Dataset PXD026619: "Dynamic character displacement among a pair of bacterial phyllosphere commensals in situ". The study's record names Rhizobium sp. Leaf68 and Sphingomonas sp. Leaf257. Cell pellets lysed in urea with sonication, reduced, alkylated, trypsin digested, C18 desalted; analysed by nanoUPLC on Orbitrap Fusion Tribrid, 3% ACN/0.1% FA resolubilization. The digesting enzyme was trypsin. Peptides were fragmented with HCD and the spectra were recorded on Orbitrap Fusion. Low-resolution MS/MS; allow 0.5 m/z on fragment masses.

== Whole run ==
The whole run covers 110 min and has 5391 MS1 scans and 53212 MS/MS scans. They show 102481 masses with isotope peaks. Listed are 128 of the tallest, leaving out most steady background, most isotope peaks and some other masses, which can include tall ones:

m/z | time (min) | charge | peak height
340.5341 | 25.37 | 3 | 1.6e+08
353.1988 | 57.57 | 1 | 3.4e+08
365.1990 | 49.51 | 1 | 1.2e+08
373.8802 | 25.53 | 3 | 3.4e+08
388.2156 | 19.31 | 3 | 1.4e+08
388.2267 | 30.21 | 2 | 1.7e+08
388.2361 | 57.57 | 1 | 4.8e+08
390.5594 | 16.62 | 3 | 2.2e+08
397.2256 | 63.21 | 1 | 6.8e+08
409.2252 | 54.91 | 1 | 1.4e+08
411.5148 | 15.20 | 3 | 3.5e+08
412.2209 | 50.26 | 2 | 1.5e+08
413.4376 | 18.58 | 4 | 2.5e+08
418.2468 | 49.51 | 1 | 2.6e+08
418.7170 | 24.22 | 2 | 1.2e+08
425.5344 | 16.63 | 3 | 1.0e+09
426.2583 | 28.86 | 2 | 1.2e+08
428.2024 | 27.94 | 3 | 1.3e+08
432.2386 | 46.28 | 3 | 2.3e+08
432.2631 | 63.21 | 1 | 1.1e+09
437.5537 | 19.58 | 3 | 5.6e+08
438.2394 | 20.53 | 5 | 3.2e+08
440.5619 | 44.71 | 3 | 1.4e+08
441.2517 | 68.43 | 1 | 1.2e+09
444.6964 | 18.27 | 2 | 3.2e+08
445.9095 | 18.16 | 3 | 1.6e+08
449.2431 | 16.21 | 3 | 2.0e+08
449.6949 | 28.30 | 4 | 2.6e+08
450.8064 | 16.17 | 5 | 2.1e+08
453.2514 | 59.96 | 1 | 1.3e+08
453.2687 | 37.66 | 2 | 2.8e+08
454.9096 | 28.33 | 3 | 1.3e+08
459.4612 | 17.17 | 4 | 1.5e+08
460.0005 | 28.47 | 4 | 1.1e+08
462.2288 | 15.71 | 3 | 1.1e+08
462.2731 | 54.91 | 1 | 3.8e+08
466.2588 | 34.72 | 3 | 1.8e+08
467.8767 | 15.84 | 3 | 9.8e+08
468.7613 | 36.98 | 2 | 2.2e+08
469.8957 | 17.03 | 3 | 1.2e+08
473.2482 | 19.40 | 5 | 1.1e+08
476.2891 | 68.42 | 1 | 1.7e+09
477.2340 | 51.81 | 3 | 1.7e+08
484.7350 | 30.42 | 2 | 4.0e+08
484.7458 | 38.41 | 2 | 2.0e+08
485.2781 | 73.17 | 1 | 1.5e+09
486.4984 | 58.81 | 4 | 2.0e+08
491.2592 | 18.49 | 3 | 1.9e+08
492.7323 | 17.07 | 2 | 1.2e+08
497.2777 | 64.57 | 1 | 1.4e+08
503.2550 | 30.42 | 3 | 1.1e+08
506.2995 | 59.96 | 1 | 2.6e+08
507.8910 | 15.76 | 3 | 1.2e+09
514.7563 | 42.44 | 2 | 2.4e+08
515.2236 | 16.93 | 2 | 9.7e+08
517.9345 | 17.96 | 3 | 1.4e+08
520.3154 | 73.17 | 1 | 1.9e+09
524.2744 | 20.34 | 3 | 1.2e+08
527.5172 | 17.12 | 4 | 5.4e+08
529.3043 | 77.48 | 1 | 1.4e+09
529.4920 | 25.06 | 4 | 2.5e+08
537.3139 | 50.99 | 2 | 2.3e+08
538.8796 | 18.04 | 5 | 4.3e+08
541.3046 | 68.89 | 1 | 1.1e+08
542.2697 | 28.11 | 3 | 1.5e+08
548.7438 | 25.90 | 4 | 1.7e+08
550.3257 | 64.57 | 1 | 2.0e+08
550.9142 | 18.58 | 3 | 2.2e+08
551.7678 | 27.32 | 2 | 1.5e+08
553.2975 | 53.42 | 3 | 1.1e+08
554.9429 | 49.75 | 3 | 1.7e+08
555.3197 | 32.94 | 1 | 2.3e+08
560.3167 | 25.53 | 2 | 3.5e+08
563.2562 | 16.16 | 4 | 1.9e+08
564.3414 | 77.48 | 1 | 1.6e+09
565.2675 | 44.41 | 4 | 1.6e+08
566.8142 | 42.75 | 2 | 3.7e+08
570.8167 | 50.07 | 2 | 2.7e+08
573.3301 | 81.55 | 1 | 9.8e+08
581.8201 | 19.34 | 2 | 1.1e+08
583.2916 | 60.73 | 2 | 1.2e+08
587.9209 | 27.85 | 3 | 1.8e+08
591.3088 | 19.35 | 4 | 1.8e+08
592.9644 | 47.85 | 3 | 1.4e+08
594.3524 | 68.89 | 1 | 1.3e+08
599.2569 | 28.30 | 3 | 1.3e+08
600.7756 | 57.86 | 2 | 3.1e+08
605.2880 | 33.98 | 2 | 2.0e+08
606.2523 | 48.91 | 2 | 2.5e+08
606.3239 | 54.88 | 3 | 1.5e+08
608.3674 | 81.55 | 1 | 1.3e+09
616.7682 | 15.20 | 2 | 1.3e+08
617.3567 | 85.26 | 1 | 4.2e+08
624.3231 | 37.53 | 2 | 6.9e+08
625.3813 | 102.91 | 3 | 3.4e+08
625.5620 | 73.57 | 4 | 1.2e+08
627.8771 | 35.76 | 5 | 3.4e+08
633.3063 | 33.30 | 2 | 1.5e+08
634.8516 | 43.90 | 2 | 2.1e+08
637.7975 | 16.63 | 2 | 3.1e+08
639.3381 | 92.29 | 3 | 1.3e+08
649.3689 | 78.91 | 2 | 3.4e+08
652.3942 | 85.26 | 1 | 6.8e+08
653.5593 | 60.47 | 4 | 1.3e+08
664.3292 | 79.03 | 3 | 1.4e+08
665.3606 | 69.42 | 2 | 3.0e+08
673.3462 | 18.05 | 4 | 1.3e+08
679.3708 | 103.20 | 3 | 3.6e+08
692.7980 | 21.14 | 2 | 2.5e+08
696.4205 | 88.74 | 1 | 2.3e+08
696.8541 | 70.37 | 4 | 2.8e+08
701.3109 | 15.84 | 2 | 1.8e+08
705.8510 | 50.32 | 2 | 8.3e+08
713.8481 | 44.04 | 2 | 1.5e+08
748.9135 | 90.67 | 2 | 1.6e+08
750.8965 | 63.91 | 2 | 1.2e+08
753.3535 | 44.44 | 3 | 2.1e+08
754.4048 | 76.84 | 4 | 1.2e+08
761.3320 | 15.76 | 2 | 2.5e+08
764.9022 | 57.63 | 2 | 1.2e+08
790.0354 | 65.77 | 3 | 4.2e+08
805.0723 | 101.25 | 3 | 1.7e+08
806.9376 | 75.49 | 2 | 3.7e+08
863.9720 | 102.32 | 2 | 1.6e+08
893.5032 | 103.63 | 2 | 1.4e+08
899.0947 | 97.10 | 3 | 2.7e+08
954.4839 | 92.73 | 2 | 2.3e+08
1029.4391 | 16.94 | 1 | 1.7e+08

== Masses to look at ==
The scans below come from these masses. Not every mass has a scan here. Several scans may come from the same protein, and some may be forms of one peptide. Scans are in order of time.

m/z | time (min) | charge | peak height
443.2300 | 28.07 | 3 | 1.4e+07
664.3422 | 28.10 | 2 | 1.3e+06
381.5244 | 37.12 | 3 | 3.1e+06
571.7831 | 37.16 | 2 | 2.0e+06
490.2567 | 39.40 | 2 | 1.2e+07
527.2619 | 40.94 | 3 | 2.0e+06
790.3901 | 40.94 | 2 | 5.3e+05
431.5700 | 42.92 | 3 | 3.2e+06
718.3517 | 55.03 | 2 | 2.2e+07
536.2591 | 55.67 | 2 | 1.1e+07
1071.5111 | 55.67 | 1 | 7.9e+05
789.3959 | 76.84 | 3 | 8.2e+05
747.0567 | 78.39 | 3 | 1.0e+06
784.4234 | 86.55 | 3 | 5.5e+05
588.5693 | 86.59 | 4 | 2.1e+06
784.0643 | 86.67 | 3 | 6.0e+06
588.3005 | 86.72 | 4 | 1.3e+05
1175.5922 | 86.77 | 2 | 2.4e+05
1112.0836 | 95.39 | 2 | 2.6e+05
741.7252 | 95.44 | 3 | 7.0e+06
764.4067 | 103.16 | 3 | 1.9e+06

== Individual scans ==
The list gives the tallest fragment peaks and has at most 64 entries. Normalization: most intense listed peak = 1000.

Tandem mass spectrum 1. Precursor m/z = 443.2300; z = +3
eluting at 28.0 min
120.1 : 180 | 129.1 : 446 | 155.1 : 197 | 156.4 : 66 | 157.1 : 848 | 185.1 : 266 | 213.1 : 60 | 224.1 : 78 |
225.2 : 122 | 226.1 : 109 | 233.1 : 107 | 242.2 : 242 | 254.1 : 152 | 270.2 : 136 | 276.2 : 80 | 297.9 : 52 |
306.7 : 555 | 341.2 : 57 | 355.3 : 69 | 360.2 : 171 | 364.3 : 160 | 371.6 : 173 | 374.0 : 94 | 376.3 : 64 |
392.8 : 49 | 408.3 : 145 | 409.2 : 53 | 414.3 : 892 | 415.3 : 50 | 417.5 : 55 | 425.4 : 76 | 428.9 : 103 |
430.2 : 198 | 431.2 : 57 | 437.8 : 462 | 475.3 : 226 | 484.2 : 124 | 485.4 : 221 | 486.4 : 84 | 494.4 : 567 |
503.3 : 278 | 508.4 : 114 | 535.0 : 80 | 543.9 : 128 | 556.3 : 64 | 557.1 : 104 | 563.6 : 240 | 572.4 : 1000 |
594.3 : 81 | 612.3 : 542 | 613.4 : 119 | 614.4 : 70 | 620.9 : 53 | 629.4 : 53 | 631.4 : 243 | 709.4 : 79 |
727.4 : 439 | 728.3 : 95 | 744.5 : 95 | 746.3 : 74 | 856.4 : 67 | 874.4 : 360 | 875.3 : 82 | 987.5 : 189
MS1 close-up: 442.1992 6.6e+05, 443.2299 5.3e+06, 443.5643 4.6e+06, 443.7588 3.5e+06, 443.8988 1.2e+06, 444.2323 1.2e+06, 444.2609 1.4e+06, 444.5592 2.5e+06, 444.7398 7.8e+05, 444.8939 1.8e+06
Peak annotations: 360.2 is y(3) +RGK | 475.3 is y(4) +D | 612.3 is y(5) +H | 306.7 is y(5)++ | 727.4 is y(6) +D | 364.3 is y(6)++ | 874.4 is y(7) +F | 437.8 is y(7)++ | 987.5 is y(8) +L | 494.4 is y(8)++ | 543.9 is y(9)++ +V | 572.4 is y(10)++ +G | 620.9 is y(11)++ +P | 414.3 is y(11)+++ | 185.1 is b(2) +SP | 242.2 is b(3) +G | 341.2 is b(4) +V | 129.1 is y(1)-H2O | 594.3 is y(5)-H2O | 709.4 is y(6)-H2O | 355.3 is y(6)-H2O++ | 428.9 is y(7)-H2O++ | 535.0 is y(9)-H2O++ | 224.1 is b(3)-H2O | 157.1 is a(2) | 120.1 is imm(F) | 613.4 is y(5) iso1 | 728.3 is y(6) iso1 | 875.3 is y(7) iso1
Best candidate: SPGVLFDHDRGK
Posterior probability: 99%

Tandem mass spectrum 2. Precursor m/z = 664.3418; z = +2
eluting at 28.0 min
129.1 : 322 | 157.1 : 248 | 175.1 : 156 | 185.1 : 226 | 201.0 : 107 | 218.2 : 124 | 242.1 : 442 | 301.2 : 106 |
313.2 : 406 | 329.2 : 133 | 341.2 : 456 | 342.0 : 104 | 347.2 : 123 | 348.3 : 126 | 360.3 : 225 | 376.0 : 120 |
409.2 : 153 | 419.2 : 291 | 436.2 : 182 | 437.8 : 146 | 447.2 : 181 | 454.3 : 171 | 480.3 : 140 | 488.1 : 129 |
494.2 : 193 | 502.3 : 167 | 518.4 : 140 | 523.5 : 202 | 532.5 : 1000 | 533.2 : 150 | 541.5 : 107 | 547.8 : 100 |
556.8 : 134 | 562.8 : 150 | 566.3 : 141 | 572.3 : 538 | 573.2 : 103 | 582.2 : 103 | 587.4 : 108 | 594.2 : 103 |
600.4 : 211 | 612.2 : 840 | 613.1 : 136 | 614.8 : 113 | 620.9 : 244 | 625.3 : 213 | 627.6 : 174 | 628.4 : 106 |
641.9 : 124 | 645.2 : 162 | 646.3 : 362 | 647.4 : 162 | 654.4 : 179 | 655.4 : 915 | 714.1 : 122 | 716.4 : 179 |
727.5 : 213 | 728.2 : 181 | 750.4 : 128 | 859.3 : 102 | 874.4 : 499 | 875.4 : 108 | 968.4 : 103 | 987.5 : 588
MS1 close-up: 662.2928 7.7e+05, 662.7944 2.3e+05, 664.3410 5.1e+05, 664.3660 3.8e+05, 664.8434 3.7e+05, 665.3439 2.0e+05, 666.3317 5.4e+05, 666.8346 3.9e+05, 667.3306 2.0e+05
The same neutral mass as scan 1, at another charge and at about the same time. Shared peaks include that scan's y(3), y(5), y(6), y(7), y(7)++, y(8), y(10)++ and y(11)++.
Peak annotations: 360.3 is y(3) +RGK | 612.2 is y(5) +HD | 727.5 is y(6) +D | 874.4 is y(7) +F | 437.8 is y(7)++ | 987.5 is y(8) +L | 572.3 is y(10)++ +GV | 620.9 is y(11)++ +P | 185.1 is b(2) +SP | 242.1 is b(3) +G | 341.2 is b(4) +V | 454.3 is b(5) +L | 716.4 is b(7) +FD | 968.4 is b(9) +HD | 129.1 is y(1)-H2O | 436.2 is b(5)-H2O | 157.1 is a(2) | 313.2 is a(4) | 655.4 is precursor-H2O++ | 613.1 is y(5) iso1 | 875.4 is y(7) iso1
Best candidate: SPGVLFDHDRGK
Posterior probability: 99%

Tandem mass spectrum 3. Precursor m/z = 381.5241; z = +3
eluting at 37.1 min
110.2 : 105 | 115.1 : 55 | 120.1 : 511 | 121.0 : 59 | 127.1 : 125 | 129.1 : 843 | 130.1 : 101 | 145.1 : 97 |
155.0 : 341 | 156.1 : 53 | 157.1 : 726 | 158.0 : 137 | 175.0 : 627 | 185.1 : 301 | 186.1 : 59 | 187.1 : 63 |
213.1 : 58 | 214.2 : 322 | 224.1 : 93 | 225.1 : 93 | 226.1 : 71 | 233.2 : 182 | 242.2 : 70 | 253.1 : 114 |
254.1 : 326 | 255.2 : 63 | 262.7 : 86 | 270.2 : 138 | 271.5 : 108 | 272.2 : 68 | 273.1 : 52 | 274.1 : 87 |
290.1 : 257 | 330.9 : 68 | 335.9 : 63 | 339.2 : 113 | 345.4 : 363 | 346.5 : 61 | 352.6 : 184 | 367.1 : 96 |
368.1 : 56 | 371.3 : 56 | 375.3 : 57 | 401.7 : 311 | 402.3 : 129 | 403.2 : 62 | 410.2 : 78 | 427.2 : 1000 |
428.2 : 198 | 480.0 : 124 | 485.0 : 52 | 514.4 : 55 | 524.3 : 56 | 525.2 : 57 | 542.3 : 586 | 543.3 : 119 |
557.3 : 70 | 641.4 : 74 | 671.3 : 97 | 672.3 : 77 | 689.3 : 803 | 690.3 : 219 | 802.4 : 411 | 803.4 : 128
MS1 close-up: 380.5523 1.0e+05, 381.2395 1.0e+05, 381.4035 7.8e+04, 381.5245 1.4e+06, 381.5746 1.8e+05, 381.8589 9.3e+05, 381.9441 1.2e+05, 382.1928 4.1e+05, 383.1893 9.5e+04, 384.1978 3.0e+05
Relative to scan 1, the neutral mass is about 185.12 Da lighter. The peaks in common include scan 1's b(2) and b(3). Shifted by that mass: scan 1's y(3) to 175.0 (y(1) here), y(4) to 290.1 (y(2) here), y(5) to 427.2 (y(3) here), y(6) to 542.3 (y(4) here), y(7) to 689.3 (y(5) here).
Peak annotations: 175.0 is y(1) +R | 290.1 is y(2) +D | 427.2 is y(3) +H | 542.3 is y(4) +D | 689.3 is y(5) +F | 345.4 is y(5)++ | 802.4 is y(6) +L | 401.7 is y(6)++ | 480.0 is y(8)++ +GV | 352.6 is y(9)+++ +P | 185.1 is b(2) +SP | 242.2 is b(3) +G | 410.2 is y(3)-NH3 | 524.3 is y(4)-H2O | 525.2 is y(4)-NH3 | 671.3 is y(5)-H2O | 224.1 is b(3)-H2O | 214.2 is a(3) | 157.1 is a(2) or y(1)-H2O | 110.2 is imm(H) | 120.1 is imm(F) | 428.2 is y(3) iso1 | 543.3 is y(4) iso1 | 690.3 is y(5) iso1 | 803.4 is y(6) iso1
Best candidate: SPGVLFDHDR
Posterior probability: 99%

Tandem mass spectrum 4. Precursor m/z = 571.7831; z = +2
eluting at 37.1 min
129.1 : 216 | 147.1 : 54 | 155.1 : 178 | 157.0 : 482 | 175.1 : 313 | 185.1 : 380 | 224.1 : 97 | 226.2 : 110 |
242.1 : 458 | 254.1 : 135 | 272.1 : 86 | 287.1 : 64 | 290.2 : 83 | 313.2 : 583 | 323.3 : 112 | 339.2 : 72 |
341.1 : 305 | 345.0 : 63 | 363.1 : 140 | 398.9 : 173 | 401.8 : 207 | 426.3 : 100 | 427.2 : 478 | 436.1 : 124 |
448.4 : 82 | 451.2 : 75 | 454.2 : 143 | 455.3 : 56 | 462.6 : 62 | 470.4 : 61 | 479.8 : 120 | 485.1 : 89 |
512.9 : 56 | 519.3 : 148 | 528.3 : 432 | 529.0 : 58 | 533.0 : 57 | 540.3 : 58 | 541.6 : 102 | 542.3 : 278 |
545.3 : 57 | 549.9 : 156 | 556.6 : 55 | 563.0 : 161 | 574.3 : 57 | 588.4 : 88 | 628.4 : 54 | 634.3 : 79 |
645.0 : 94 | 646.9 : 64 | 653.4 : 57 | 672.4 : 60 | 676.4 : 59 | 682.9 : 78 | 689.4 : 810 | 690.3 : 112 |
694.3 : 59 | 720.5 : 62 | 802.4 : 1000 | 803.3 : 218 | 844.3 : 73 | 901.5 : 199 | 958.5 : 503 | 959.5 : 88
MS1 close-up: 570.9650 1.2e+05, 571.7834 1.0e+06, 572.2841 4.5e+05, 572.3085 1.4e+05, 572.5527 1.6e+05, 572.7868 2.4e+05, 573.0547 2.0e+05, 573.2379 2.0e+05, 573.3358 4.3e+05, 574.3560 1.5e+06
The same neutral mass as scan 3, at another charge and at about the same time. The peaks in common include that scan's y(1), y(2), y(3), y(4), y(5), y(6), y(6)++ and y(8)++.
Peak annotations: 175.1 is y(1) +R | 290.2 is y(2) +D | 427.2 is y(3) +H | 542.3 is y(4) +D | 689.4 is y(5) +F | 802.4 is y(6) +L | 401.8 is y(6)++ | 901.5 is y(7) +V | 451.2 is y(7)++ | 958.5 is y(8) +G | 479.8 is y(8)++ | 528.3 is y(9)++ +P | 185.1 is b(2) +SP | 242.1 is b(3) +G | 341.1 is b(4) +V | 454.2 is b(5) +L | 272.1 is y(2)-H2O | 224.1 is b(3)-H2O | 157.0 is a(2) | 313.2 is a(4) | 426.3 is a(5) | 563.0 is precursor-H2O++ | 455.3 is b(5) iso1 | 690.3 is y(5) iso1 | 803.3 is y(6) iso1 | 959.5 is y(8) iso1
Best candidate: SPGVLFDHDR
Posterior probability: 99%

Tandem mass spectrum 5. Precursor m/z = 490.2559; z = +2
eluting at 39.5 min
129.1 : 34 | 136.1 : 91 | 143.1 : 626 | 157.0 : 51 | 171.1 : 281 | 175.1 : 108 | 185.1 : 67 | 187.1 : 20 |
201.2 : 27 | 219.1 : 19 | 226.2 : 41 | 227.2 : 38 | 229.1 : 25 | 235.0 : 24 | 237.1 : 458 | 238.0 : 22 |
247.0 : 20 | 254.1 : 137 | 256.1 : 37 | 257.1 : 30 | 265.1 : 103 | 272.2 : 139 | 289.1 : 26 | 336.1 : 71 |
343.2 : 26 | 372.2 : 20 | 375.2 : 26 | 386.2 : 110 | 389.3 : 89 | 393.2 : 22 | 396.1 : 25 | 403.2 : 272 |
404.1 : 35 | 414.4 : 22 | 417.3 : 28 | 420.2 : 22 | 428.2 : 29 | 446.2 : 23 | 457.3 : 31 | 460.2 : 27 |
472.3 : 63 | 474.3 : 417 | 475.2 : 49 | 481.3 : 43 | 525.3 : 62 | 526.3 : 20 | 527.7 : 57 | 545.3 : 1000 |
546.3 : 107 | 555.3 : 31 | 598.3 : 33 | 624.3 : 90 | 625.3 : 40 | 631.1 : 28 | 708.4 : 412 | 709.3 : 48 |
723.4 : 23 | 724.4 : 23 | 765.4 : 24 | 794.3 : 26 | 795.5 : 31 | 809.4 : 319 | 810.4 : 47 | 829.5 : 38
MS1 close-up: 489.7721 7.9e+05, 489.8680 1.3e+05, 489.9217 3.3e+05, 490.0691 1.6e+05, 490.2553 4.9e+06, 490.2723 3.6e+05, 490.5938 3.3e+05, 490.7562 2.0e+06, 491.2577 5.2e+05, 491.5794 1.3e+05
Peak annotations: 175.1 is y(1) +R | 403.2 is y(3) +PM | 474.3 is y(4) +A | 545.3 is y(5) +A | 708.4 is y(6) +Y | 809.4 is y(7) +T | 171.1 is b(2) +GI | 272.2 is b(3) +T | 289.1 is y(2)-NH3 | 386.2 is y(3)-NH3 | 457.3 is y(4)-NH3 | 254.1 is b(3)-H2O | 417.3 is b(4)-H2O | 143.1 is a(2) | 136.1 is imm(Y) | 404.1 is y(3) iso1 | 475.2 is y(4) iso1 | 546.3 is y(5) iso1 | 709.3 is y(6) iso1 | 810.4 is y(7) iso1
Best candidate: GITYAAPMR
Posterior probability: 99%

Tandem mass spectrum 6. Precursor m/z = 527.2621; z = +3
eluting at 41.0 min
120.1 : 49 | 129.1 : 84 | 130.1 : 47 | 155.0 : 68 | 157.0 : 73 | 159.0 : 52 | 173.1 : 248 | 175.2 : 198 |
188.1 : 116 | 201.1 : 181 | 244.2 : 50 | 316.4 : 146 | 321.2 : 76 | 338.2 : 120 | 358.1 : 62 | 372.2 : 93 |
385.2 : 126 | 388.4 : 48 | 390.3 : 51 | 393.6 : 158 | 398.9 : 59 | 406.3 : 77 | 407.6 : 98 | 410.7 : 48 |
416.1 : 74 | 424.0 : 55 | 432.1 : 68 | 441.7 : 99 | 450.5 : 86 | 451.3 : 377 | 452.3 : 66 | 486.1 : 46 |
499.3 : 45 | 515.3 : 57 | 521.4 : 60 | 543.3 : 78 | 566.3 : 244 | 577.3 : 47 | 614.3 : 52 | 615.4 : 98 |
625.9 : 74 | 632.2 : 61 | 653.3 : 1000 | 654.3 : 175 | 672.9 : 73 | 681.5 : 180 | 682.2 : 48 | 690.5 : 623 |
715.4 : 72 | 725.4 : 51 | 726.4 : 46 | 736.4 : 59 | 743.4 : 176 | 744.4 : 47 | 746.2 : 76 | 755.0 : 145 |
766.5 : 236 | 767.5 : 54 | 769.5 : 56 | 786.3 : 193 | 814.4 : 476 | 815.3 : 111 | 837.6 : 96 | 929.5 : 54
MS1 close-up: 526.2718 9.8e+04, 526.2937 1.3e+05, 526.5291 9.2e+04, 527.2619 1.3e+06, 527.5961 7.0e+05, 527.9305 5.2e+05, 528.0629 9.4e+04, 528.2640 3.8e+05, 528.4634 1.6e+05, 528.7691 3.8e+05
Peak annotations: 175.2 is y(1) +R | 338.2 is y(2) +Y | 451.3 is y(3) +I | 566.3 is y(4) +D | 653.3 is y(5) +S | 766.5 is y(6) +L | 837.6 is y(7) +A | 625.9 is y(10)++ +REQ | 690.5 is y(11)++ +E | 755.0 is y(12)++ +E | 201.1 is b(2) +AE | 615.4 is b(5) +ERE | 743.4 is b(6) +Q | 372.2 is b(6)++ | 814.4 is b(7) +A | 407.6 is b(7)++ | 321.2 is y(2)-NH3 | 681.5 is y(11)-H2O++ | 725.4 is b(6)-H2O | 173.1 is a(2) | 452.3 is y(3) iso1 | 654.3 is y(5) iso1 | 744.4 is b(6) iso1 | 767.5 is y(6) iso1 | 815.3 is b(7) iso1
Best candidate: AEEREQALSDIYR
Posterior probability: 99%

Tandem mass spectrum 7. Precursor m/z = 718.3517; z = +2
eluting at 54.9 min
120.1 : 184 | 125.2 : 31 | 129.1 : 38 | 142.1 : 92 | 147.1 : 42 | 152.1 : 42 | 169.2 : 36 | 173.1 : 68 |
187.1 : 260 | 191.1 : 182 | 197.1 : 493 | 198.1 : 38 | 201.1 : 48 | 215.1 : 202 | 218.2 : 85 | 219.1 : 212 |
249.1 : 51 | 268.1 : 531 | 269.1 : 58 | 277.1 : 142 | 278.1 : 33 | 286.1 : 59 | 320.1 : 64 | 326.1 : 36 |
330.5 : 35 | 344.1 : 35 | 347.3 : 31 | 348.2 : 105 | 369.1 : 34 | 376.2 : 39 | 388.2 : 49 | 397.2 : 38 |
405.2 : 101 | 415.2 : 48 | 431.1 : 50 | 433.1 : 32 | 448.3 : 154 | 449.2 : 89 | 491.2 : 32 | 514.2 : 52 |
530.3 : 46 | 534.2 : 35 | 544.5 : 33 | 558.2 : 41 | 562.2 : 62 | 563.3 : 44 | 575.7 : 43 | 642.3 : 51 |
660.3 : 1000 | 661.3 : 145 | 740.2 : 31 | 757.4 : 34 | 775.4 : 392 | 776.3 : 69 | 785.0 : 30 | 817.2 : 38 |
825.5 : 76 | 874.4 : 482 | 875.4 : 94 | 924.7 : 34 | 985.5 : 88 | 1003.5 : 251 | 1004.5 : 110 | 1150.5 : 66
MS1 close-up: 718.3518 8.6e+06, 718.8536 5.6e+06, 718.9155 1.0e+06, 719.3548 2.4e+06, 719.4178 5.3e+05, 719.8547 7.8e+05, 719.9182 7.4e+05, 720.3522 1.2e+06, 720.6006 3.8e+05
Peak annotations: 147.1 is y(1) +K | 218.2 is y(2) +A | 347.3 is y(3) +E | 448.3 is y(4) +T | 563.3 is y(5) +D | 660.3 is y(6) +P | 775.4 is y(7) +D | 388.2 is y(7)++ | 874.4 is y(8) +V | 1003.5 is y(9) +E | 1150.5 is y(10) +F | 215.1 is b(2) +LT | 286.1 is b(3) +A | 433.1 is b(4) +F | 562.2 is b(5) +E | 129.1 is y(1)-H2O | 201.1 is y(2)-NH3 | 642.3 is y(6)-H2O | 757.4 is y(7)-H2O | 985.5 is y(9)-H2O | 197.1 is b(2)-H2O | 268.1 is b(3)-H2O | 415.2 is b(4)-H2O | 187.1 is a(2) | 405.2 is a(4) | 120.1 is imm(F) | 875.4 is y(8) iso1 | 1004.5 is y(9) iso1
Best candidate: LTAFEVDPDTEAK
Posterior probability: 99%

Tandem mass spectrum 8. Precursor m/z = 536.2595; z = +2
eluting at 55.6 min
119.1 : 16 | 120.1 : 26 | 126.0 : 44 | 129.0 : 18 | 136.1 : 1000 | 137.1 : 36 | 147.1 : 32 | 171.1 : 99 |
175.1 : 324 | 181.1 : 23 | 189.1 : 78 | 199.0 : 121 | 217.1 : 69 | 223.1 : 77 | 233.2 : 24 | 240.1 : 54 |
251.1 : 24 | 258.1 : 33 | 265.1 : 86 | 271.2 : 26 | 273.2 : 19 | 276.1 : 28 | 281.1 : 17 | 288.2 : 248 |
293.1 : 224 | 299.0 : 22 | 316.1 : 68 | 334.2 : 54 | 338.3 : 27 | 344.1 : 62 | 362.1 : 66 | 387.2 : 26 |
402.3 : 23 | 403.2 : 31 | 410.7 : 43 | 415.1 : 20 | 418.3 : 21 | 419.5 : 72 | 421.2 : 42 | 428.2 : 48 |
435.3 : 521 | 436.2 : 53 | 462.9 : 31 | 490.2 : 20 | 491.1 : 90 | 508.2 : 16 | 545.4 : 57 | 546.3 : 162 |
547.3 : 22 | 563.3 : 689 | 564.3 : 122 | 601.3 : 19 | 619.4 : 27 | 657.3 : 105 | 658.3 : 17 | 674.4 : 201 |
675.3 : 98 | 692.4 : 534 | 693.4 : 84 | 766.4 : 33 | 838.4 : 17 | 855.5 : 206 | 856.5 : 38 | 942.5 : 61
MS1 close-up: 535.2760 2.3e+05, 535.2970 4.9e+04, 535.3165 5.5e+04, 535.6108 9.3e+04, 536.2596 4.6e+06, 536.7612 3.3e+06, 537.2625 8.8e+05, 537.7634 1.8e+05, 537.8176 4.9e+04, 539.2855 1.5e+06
Peak annotations: 175.1 is y(1) +R | 288.2 is y(2) +L | 435.3 is y(3) +F | 563.3 is y(4) +Q | 692.4 is y(5) +E | 855.5 is y(6) +Y | 428.2 is y(6)++ | 942.5 is y(7) +S | 217.1 is b(2) +ES | 271.2 is y(2)-NH3 | 418.3 is y(3)-NH3 | 545.4 is y(4)-H2O | 546.3 is y(4)-NH3 | 674.4 is y(5)-H2O | 838.4 is y(6)-NH3 | 199.0 is b(2)-H2O | 362.1 is b(3)-H2O | 491.1 is b(4)-H2O | 619.4 is b(5)-H2O | 766.4 is b(6)-H2O | 189.1 is a(2) | 120.1 is imm(F) | 136.1 is imm(Y) | 436.2 is y(3) iso1 | 547.3 is y(4)-NH3 iso1 | 564.3 is y(4) iso1 | 693.4 is y(5) iso1 | 856.5 is y(6) iso1
Best candidate: ESYEQFLR
Posterior probability: 99%

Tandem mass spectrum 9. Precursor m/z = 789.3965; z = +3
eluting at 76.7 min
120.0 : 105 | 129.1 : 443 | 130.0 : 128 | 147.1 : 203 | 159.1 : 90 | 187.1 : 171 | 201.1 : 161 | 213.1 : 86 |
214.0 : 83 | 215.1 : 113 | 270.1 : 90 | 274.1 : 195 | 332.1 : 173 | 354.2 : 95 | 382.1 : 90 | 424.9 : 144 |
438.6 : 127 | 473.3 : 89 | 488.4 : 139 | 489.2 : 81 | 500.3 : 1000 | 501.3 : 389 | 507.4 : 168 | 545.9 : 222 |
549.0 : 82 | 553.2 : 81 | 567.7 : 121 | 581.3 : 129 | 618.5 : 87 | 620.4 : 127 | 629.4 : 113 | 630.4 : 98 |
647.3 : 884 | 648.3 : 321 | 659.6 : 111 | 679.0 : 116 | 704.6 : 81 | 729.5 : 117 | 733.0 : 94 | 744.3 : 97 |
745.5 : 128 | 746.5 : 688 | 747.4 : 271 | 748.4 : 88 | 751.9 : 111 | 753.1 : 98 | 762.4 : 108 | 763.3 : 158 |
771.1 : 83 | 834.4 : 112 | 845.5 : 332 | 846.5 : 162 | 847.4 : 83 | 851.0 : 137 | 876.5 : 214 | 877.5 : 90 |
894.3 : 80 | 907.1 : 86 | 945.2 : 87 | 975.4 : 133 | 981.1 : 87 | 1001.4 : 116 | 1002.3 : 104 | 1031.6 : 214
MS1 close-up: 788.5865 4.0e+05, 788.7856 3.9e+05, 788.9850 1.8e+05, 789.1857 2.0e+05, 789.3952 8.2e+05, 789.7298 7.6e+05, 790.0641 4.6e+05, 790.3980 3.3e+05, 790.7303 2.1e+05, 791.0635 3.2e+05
Peak annotations: 147.1 is y(1) +K | 332.1 is y(3) +GQ | 500.3 is y(5) +PA | 647.3 is y(6) +F | 746.5 is y(7) +V | 845.5 is y(8) +V | 1031.6 is y(10) +GE | 354.2 is b(4) | 763.3 is b(7) +M[Oxidation]FD | 876.5 is b(8) +I | 975.4 is b(9) +V | 488.4 is b(9)++ | 545.9 is b(10)++ +D | 581.3 is b(11)++ +A | 629.4 is y(6)-H2O | 473.3 is a(5) | 120.0 is imm(F) | 747.4 is y(7) iso1 | 846.5 is y(8) iso1 | 877.5 is b(8) iso1
Best candidate: GAKPM[Oxidation]FDIVDASSGEVVFPAGQK
Posterior probability: 99%

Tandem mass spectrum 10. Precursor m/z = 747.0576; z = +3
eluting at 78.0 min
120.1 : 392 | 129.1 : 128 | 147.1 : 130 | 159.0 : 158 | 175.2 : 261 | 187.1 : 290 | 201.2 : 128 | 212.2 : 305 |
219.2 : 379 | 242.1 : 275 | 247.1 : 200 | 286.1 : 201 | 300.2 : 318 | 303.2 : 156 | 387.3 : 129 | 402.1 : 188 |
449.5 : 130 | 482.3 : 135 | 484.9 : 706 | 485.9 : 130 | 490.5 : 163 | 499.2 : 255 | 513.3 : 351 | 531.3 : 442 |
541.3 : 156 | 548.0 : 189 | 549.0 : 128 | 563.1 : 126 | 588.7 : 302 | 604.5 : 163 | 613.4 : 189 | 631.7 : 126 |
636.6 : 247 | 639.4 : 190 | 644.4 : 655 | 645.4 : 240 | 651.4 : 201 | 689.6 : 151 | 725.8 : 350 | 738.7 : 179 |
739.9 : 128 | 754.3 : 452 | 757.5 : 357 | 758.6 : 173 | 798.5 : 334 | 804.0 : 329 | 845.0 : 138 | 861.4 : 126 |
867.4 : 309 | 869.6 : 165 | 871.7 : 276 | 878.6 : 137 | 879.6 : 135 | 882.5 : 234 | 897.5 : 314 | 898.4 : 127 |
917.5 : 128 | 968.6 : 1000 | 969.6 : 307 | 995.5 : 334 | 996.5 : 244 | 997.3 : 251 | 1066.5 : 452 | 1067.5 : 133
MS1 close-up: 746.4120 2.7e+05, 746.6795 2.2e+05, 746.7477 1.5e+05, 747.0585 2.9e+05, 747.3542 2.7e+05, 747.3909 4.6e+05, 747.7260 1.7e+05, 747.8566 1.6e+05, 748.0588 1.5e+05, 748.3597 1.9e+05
Peak annotations: 175.2 is y(1) +R | 303.2 is y(2) +Q | 402.1 is y(3) +V | 531.3 is y(4) +E | 644.4 is y(5) +I | 757.5 is y(6) +L | 968.6 is y(8) +PN | 484.9 is y(8)++ | 997.3 is y(17)++ | 247.1 is b(2) +VF | 897.5 is b(8) | 449.5 is b(8)++ | 563.1 is b(10)++ +VQ | 636.6 is b(11)++ +M[Oxidation] | 798.5 is b(14)++ +PNL | 651.4 is b(6)-H2O | 219.2 is a(2) | 286.1 is b(3)-H2O or y(2)-NH3 | 120.1 is imm(F) | 645.4 is y(5) iso1 | 758.6 is y(6) iso1 | 898.4 is b(8) iso1 | 969.6 is y(8) iso1
Best candidate: VFGDIHEVVQM[Oxidation]PNLIEVQR
Posterior probability: 99%

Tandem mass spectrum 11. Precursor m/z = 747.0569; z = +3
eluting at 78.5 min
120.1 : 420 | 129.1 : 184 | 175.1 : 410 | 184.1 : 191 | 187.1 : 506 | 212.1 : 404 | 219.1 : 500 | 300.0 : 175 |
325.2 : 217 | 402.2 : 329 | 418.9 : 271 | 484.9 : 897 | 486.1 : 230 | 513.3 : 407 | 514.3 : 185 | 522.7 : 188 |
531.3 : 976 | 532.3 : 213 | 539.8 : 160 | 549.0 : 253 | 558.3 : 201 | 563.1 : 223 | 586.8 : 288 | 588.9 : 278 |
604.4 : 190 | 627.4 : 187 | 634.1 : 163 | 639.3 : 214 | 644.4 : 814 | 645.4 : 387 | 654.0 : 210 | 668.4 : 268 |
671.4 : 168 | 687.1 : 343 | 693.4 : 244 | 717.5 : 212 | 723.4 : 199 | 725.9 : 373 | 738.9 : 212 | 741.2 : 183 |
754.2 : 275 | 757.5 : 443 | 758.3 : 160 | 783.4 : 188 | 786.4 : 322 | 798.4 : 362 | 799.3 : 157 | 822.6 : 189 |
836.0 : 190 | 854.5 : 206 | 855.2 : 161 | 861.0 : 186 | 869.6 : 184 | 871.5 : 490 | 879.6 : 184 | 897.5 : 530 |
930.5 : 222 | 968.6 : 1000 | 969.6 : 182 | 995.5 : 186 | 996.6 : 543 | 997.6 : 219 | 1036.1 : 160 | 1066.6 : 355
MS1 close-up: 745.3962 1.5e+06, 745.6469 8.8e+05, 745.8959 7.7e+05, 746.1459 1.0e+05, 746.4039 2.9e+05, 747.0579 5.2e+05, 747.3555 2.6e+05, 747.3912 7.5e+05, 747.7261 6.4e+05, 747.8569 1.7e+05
Same precursor as scan 10 and at about the same time. The peaks in common include scan 10's b(10)++, y(1), y(3), y(4), y(5), y(6), y(8) and y(8)++.
Peak annotations: 175.1 is y(1) +R | 402.2 is y(3) +VQ | 531.3 is y(4) +E | 644.4 is y(5) +I | 757.5 is y(6) +L | 871.5 is y(7) +N | 968.6 is y(8) +P | 484.9 is y(8)++ | 558.3 is y(9)++ +M[Oxidation] | 897.5 is b(8) | 563.1 is b(10)++ +VQ | 855.2 is b(15)++ | 219.1 is a(2) | 627.4 is y(5)-NH3 or b(11)-H2O++ | 798.4 is b(7) or b(14)++ | 854.5 is y(14)++ or y(7)-NH3 | 741.2 is precursor-H2O+++ | 120.1 is imm(F) | 645.4 is y(5) iso1 | 758.3 is y(6) iso1 | 969.6 is y(8) iso1
Best candidate: VFGDIHEVVQM[Oxidation]PNLIEVQR
Posterior probability: 99%

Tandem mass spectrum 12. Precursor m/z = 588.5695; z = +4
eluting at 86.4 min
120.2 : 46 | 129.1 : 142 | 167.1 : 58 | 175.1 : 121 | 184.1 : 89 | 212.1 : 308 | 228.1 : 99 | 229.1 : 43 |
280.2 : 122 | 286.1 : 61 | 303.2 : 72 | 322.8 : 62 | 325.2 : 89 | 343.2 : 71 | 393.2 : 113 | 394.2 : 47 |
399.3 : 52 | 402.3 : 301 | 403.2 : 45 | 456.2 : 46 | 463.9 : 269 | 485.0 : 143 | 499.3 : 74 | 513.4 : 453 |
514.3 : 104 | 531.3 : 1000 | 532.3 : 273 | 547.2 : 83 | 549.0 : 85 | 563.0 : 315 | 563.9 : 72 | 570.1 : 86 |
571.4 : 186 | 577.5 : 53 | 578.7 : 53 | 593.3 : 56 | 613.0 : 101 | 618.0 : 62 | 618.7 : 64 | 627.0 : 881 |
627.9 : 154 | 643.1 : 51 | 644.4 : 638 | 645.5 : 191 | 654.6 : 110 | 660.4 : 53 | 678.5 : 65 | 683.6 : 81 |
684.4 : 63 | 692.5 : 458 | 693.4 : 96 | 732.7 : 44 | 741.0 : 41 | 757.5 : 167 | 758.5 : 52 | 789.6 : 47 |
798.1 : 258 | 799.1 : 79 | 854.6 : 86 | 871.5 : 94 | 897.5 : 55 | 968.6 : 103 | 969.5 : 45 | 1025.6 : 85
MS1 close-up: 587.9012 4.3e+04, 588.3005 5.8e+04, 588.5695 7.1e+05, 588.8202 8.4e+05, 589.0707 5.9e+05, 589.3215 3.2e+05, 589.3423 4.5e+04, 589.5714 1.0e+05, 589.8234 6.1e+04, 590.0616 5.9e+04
Against scan 10, the neutral mass is about 112.10 Da heavier. The peaks in common include that scan's y(1), y(2), y(3), y(4), y(5), y(6), y(8) and y(8)++. Shifted by that mass, divided by the ion's charge: scan 10's b(11)++ to 692.5 (b(12)++ here), b(14)++ to 854.6 (b(15)++ here).
Peak annotations: 175.1 is y(1) +R | 303.2 is y(2) +Q | 402.3 is y(3) +V | 531.3 is y(4) +E | 644.4 is y(5) +I | 322.8 is y(5)++ | 757.5 is y(6) +L | 871.5 is y(7) +N | 968.6 is y(8) +P | 485.0 is y(8)++ | 228.1 is b(2) +KV | 547.2 is b(5) +FGD | 660.4 is b(6) +I | 399.3 is b(7)++ +H | 463.9 is b(8)++ +E | 1025.6 is b(9) +V | 513.4 is b(9)++ | 563.0 is b(10)++ +V | 627.0 is b(11)++ +Q | 692.5 is b(12)++ +M | 741.0 is b(13)++ +P | 798.1 is b(14)++ +N | 854.6 is b(15)++ +L | 570.1 is b(15)+++ | 286.1 is y(2)-NH3 | 618.0 is b(11)-H2O++ | 683.6 is b(12)-H2O++ | 120.2 is imm(F) | 403.2 is y(3) iso1 | 532.3 is y(4) iso1 | 645.5 is y(5) iso1 | 758.5 is y(6) iso1 | 969.5 is y(8) iso1
Best candidate: KVFGDIHEVVQMPNLIEVQR
Posterior probability: 99%

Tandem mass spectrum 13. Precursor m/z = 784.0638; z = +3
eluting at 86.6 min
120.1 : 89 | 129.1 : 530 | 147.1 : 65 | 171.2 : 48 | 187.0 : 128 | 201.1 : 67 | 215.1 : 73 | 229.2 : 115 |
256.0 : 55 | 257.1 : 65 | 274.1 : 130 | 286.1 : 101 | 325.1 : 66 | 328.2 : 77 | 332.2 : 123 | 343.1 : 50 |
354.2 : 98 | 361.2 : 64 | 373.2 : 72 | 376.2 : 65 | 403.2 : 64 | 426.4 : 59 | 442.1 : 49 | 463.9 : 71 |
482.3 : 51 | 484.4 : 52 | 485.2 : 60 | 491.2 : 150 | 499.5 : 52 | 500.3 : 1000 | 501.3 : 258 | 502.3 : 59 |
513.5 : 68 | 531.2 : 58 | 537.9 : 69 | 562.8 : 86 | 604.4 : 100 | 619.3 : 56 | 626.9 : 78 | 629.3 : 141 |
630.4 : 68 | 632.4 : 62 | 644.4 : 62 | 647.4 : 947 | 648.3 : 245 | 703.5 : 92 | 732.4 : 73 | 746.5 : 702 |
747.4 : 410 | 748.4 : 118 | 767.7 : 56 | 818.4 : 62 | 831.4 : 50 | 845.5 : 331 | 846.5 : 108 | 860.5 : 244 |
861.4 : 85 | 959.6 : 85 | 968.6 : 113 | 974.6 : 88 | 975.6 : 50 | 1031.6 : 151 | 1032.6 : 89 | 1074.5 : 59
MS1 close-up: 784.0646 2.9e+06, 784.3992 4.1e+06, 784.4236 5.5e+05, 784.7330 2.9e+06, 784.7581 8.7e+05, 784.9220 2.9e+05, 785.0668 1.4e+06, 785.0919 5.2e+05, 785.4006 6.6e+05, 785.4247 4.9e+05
Against scan 9, the neutral mass is about 16.00 Da lighter. The peaks in common include that scan's b(4), y(1), y(3), y(5), y(6), y(7), y(8) and y(10). Moved by the same mass, divided by the ion's charge: that scan's b(8) to 860.5, b(9) to 959.6, b(10)++ to 537.9.
Peak annotations: 147.1 is y(1) +K | 332.2 is y(3) +GQ | 403.2 is y(4) +A | 500.3 is y(5) +P | 647.4 is y(6) +F | 746.5 is y(7) +V | 845.5 is y(8) +V | 974.6 is y(9) +E | 1031.6 is y(10) +G | 354.2 is b(4) | 485.2 is b(5) +M | 632.4 is b(6) +F | 860.5 is b(8) +DI | 959.6 is b(9) +V | 1074.5 is b(10) +D | 537.9 is b(10)++ | 482.3 is y(5)-H2O | 629.3 is y(6)-H2O | 229.2 is a(3) | 604.4 is a(6) | 129.1 is b(2) or y(1)-H2O | 120.1 is imm(F) | 501.3 is y(5) iso1 | 630.4 is y(6)-H2O iso1 | 648.3 is y(6) iso1 | 846.5 is y(8) iso1 | 861.4 is b(8) iso1 | 975.6 is y(9) iso1 | 1032.6 is y(10) iso1
Best candidate: GAKPMFDIVDASSGEVVFPAGQK
Posterior probability: 99%

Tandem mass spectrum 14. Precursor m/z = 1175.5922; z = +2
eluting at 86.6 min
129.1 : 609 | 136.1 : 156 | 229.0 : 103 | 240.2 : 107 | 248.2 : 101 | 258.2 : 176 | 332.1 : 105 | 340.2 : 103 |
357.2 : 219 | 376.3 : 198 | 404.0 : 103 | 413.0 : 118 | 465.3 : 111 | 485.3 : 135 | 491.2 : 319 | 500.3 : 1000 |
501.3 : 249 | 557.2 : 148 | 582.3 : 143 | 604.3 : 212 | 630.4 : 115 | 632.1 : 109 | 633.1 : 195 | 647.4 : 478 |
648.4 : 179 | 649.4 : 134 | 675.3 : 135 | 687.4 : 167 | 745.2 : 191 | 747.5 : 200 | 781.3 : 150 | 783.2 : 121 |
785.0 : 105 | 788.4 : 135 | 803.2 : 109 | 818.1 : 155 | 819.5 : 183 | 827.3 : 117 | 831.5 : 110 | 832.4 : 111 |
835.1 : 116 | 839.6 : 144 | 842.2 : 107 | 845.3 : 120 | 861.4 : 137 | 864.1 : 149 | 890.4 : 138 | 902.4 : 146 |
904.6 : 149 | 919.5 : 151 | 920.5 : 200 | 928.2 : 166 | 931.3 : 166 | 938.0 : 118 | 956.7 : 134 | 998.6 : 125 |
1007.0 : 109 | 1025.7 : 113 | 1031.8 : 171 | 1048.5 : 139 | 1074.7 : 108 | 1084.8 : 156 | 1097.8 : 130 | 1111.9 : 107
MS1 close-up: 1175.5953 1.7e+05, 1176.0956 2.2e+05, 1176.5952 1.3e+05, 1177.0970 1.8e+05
Same neutral mass as scan 13, in a different charge state and at about the same time. Shared peaks include scan 13's b(5), b(10), y(3), y(5) and y(6).
Peak annotations: 332.1 is y(3) +GQK | 500.3 is y(5) +PA | 647.4 is y(6) +F | 129.1 is b(2) +GA | 485.3 is b(5) +KPM | 747.5 is b(7) +FD | 1074.7 is b(10) +IVD | 258.2 is y(2)-NH3 | 240.2 is b(3)-NH3 | 604.3 is a(6) | 832.4 is a(8) | 501.3 is y(5) iso1 | 648.4 is y(6) iso1
Best candidate: GAKPMFDIVDASSGEVVFPAGQK
Posterior probability: 99%

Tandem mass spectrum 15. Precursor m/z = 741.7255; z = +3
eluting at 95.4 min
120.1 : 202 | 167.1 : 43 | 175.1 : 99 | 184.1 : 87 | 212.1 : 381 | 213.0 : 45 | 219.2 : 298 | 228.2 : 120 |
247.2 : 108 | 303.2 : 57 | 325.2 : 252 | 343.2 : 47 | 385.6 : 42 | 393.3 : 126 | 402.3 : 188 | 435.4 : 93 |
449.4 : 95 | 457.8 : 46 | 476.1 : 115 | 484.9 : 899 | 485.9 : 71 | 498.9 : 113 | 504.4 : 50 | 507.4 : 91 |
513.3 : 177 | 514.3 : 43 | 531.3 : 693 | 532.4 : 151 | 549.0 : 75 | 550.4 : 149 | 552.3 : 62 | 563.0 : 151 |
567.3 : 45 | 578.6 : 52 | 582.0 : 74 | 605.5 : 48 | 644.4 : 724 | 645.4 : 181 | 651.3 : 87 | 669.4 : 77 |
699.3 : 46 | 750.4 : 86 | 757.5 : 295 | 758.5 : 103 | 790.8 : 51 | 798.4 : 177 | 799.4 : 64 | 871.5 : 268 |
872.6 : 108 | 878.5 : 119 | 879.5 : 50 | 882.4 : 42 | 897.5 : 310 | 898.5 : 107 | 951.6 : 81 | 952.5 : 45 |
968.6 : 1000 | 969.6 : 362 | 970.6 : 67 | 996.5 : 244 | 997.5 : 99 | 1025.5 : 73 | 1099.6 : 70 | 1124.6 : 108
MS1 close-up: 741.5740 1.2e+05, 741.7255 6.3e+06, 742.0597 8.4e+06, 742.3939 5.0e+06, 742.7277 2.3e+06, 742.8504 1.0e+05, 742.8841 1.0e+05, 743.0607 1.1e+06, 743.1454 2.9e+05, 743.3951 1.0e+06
Relative to scan 11, the neutral mass is about 15.99 Da lighter. Recurring here: scan 11's y(1), y(3), y(4), y(5), y(6), y(7), y(8) and y(8)++. Shifted by that mass, divided by the ion's charge: that scan's y(9)++ to 550.4.
Peak annotations: 175.1 is y(1) +R | 303.2 is y(2) +Q | 402.3 is y(3) +V | 531.3 is y(4) +E | 644.4 is y(5) +I | 757.5 is y(6) +L | 871.5 is y(7) +N | 968.6 is y(8) +P | 484.9 is y(8)++ | 1099.6 is y(9) +M | 550.4 is y(9)++ | 247.2 is b(2) +VF | 669.4 is b(6) | 798.4 is b(7) +E | 897.5 is b(8) +V | 449.4 is b(8)++ | 996.5 is b(9) +V | 498.9 is b(9)++ | 1124.6 is b(10) +Q | 563.0 is b(10)++ | 513.3 is y(4)-H2O | 605.5 is y(10)-H2O++ | 651.3 is b(6)-H2O | 219.2 is a(2) | 504.4 is a(5) | 951.6 is y(8)-NH3 or y(16)-H2O++ | 120.1 is imm(F) | 645.4 is y(5) iso1 | 758.5 is y(6) iso1 | 799.4 is b(7) iso1 | 872.6 is y(7) iso1 | 898.5 is b(8) iso1 | 969.6 is y(8) iso1 | 997.5 is b(9) iso1
Best candidate: VFGDIHEVVQMPNLIEVQR
Posterior probability: 99%

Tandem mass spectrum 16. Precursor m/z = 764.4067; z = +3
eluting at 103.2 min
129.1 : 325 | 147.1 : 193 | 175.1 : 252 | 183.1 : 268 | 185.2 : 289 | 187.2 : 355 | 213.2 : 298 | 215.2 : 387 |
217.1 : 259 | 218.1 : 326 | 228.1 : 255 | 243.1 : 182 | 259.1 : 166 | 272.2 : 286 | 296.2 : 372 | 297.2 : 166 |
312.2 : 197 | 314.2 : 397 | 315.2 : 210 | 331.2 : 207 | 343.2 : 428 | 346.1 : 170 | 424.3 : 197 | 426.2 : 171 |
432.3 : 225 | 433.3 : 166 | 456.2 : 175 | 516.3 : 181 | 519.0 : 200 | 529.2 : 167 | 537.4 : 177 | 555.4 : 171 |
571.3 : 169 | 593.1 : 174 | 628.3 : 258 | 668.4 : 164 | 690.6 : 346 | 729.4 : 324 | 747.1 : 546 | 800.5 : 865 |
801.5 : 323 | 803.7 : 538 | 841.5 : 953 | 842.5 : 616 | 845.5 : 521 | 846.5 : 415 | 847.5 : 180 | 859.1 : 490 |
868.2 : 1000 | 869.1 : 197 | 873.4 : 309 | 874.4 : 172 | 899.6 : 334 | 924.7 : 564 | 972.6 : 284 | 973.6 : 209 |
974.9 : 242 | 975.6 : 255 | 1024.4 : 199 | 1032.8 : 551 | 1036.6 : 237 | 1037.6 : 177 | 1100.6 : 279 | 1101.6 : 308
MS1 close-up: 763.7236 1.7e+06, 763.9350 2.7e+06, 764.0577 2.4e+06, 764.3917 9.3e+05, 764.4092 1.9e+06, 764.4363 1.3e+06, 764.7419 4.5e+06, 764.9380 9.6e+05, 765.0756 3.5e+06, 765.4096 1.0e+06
Peak annotations: 175.1 is y(1) +R | 571.3 is y(4) +PWI | 628.3 is y(5) +G | 729.4 is y(6) +T | 800.5 is y(7) +A | 899.6 is y(8) +V | 1036.6 is y(9) +H | 519.0 is y(9)++ | 690.6 is y(12)++ +DID | 747.1 is y(13)++ +L | 803.7 is y(14)++ +L | 868.2 is y(15)++ +E | 924.7 is y(16)++ +I | 1032.8 is y(18)++ +DT | 129.1 is b(2) +AG | 228.1 is b(3) +V | 343.2 is b(4) +D | 426.2 is b(5)-H2O | 668.4 is b(7)-H2O | 801.5 is y(7) iso1 | 1037.6 is y(9) iso1
Best candidate: AGVDTIELLDIDHVATGPWIR
Posterior probability: 99%

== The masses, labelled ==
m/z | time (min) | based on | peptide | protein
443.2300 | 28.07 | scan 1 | SPGVLFDHDRGK | rpoB
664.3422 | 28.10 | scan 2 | SPGVLFDHDRGK | rpoB
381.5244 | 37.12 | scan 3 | SPGVLFDHDR | rpoB
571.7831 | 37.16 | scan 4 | SPGVLFDHDR | rpoB
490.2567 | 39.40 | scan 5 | GITYAAPMR | rpoB
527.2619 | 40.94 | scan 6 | AEEREQALSDIYR | rpoB
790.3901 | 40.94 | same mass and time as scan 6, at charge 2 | AEEREQALSDIYR | rpoB
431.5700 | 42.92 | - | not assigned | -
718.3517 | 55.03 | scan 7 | LTAFEVDPDTEAK | rpoB
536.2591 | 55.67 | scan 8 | ESYEQFLR | rpoB
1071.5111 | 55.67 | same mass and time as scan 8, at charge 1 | ESYEQFLR | rpoB
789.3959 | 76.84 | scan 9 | GAKPM[Oxidation]FDIVDASSGEVVFPAGQK | rpoB
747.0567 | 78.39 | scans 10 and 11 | VFGDIHEVVQM[Oxidation]PNLIEVQR | rpoB
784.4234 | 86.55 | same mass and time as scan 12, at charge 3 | KVFGDIHEVVQMPNLIEVQR | rpoB
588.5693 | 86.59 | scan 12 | KVFGDIHEVVQMPNLIEVQR | rpoB
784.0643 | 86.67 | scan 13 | GAKPMFDIVDASSGEVVFPAGQK | rpoB
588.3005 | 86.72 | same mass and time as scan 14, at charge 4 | GAKPMFDIVDASSGEVVFPAGQK | rpoB
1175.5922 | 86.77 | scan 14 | GAKPMFDIVDASSGEVVFPAGQK | rpoB
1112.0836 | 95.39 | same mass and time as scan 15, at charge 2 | VFGDIHEVVQMPNLIEVQR | rpoB
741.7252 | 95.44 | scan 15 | VFGDIHEVVQMPNLIEVQR | rpoB
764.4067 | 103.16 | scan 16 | AGVDTIELLDIDHVATGPWIR | rpoB

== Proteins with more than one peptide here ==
- Scans 1, 2, 3, 4, 5, 6, 7, 8, 9, 10, 11, 12, 13, 14, 15 and 16: 10 peptides of DNA-directed RNA polymerase subunit beta (rpoB, A0ABU5LLR7, Sphingomonas sanguinis). These scans cover residues 26-53, 104-112, 117-129, 169-180, 265-287, 347-367 and 375-387 of its 1392 residues.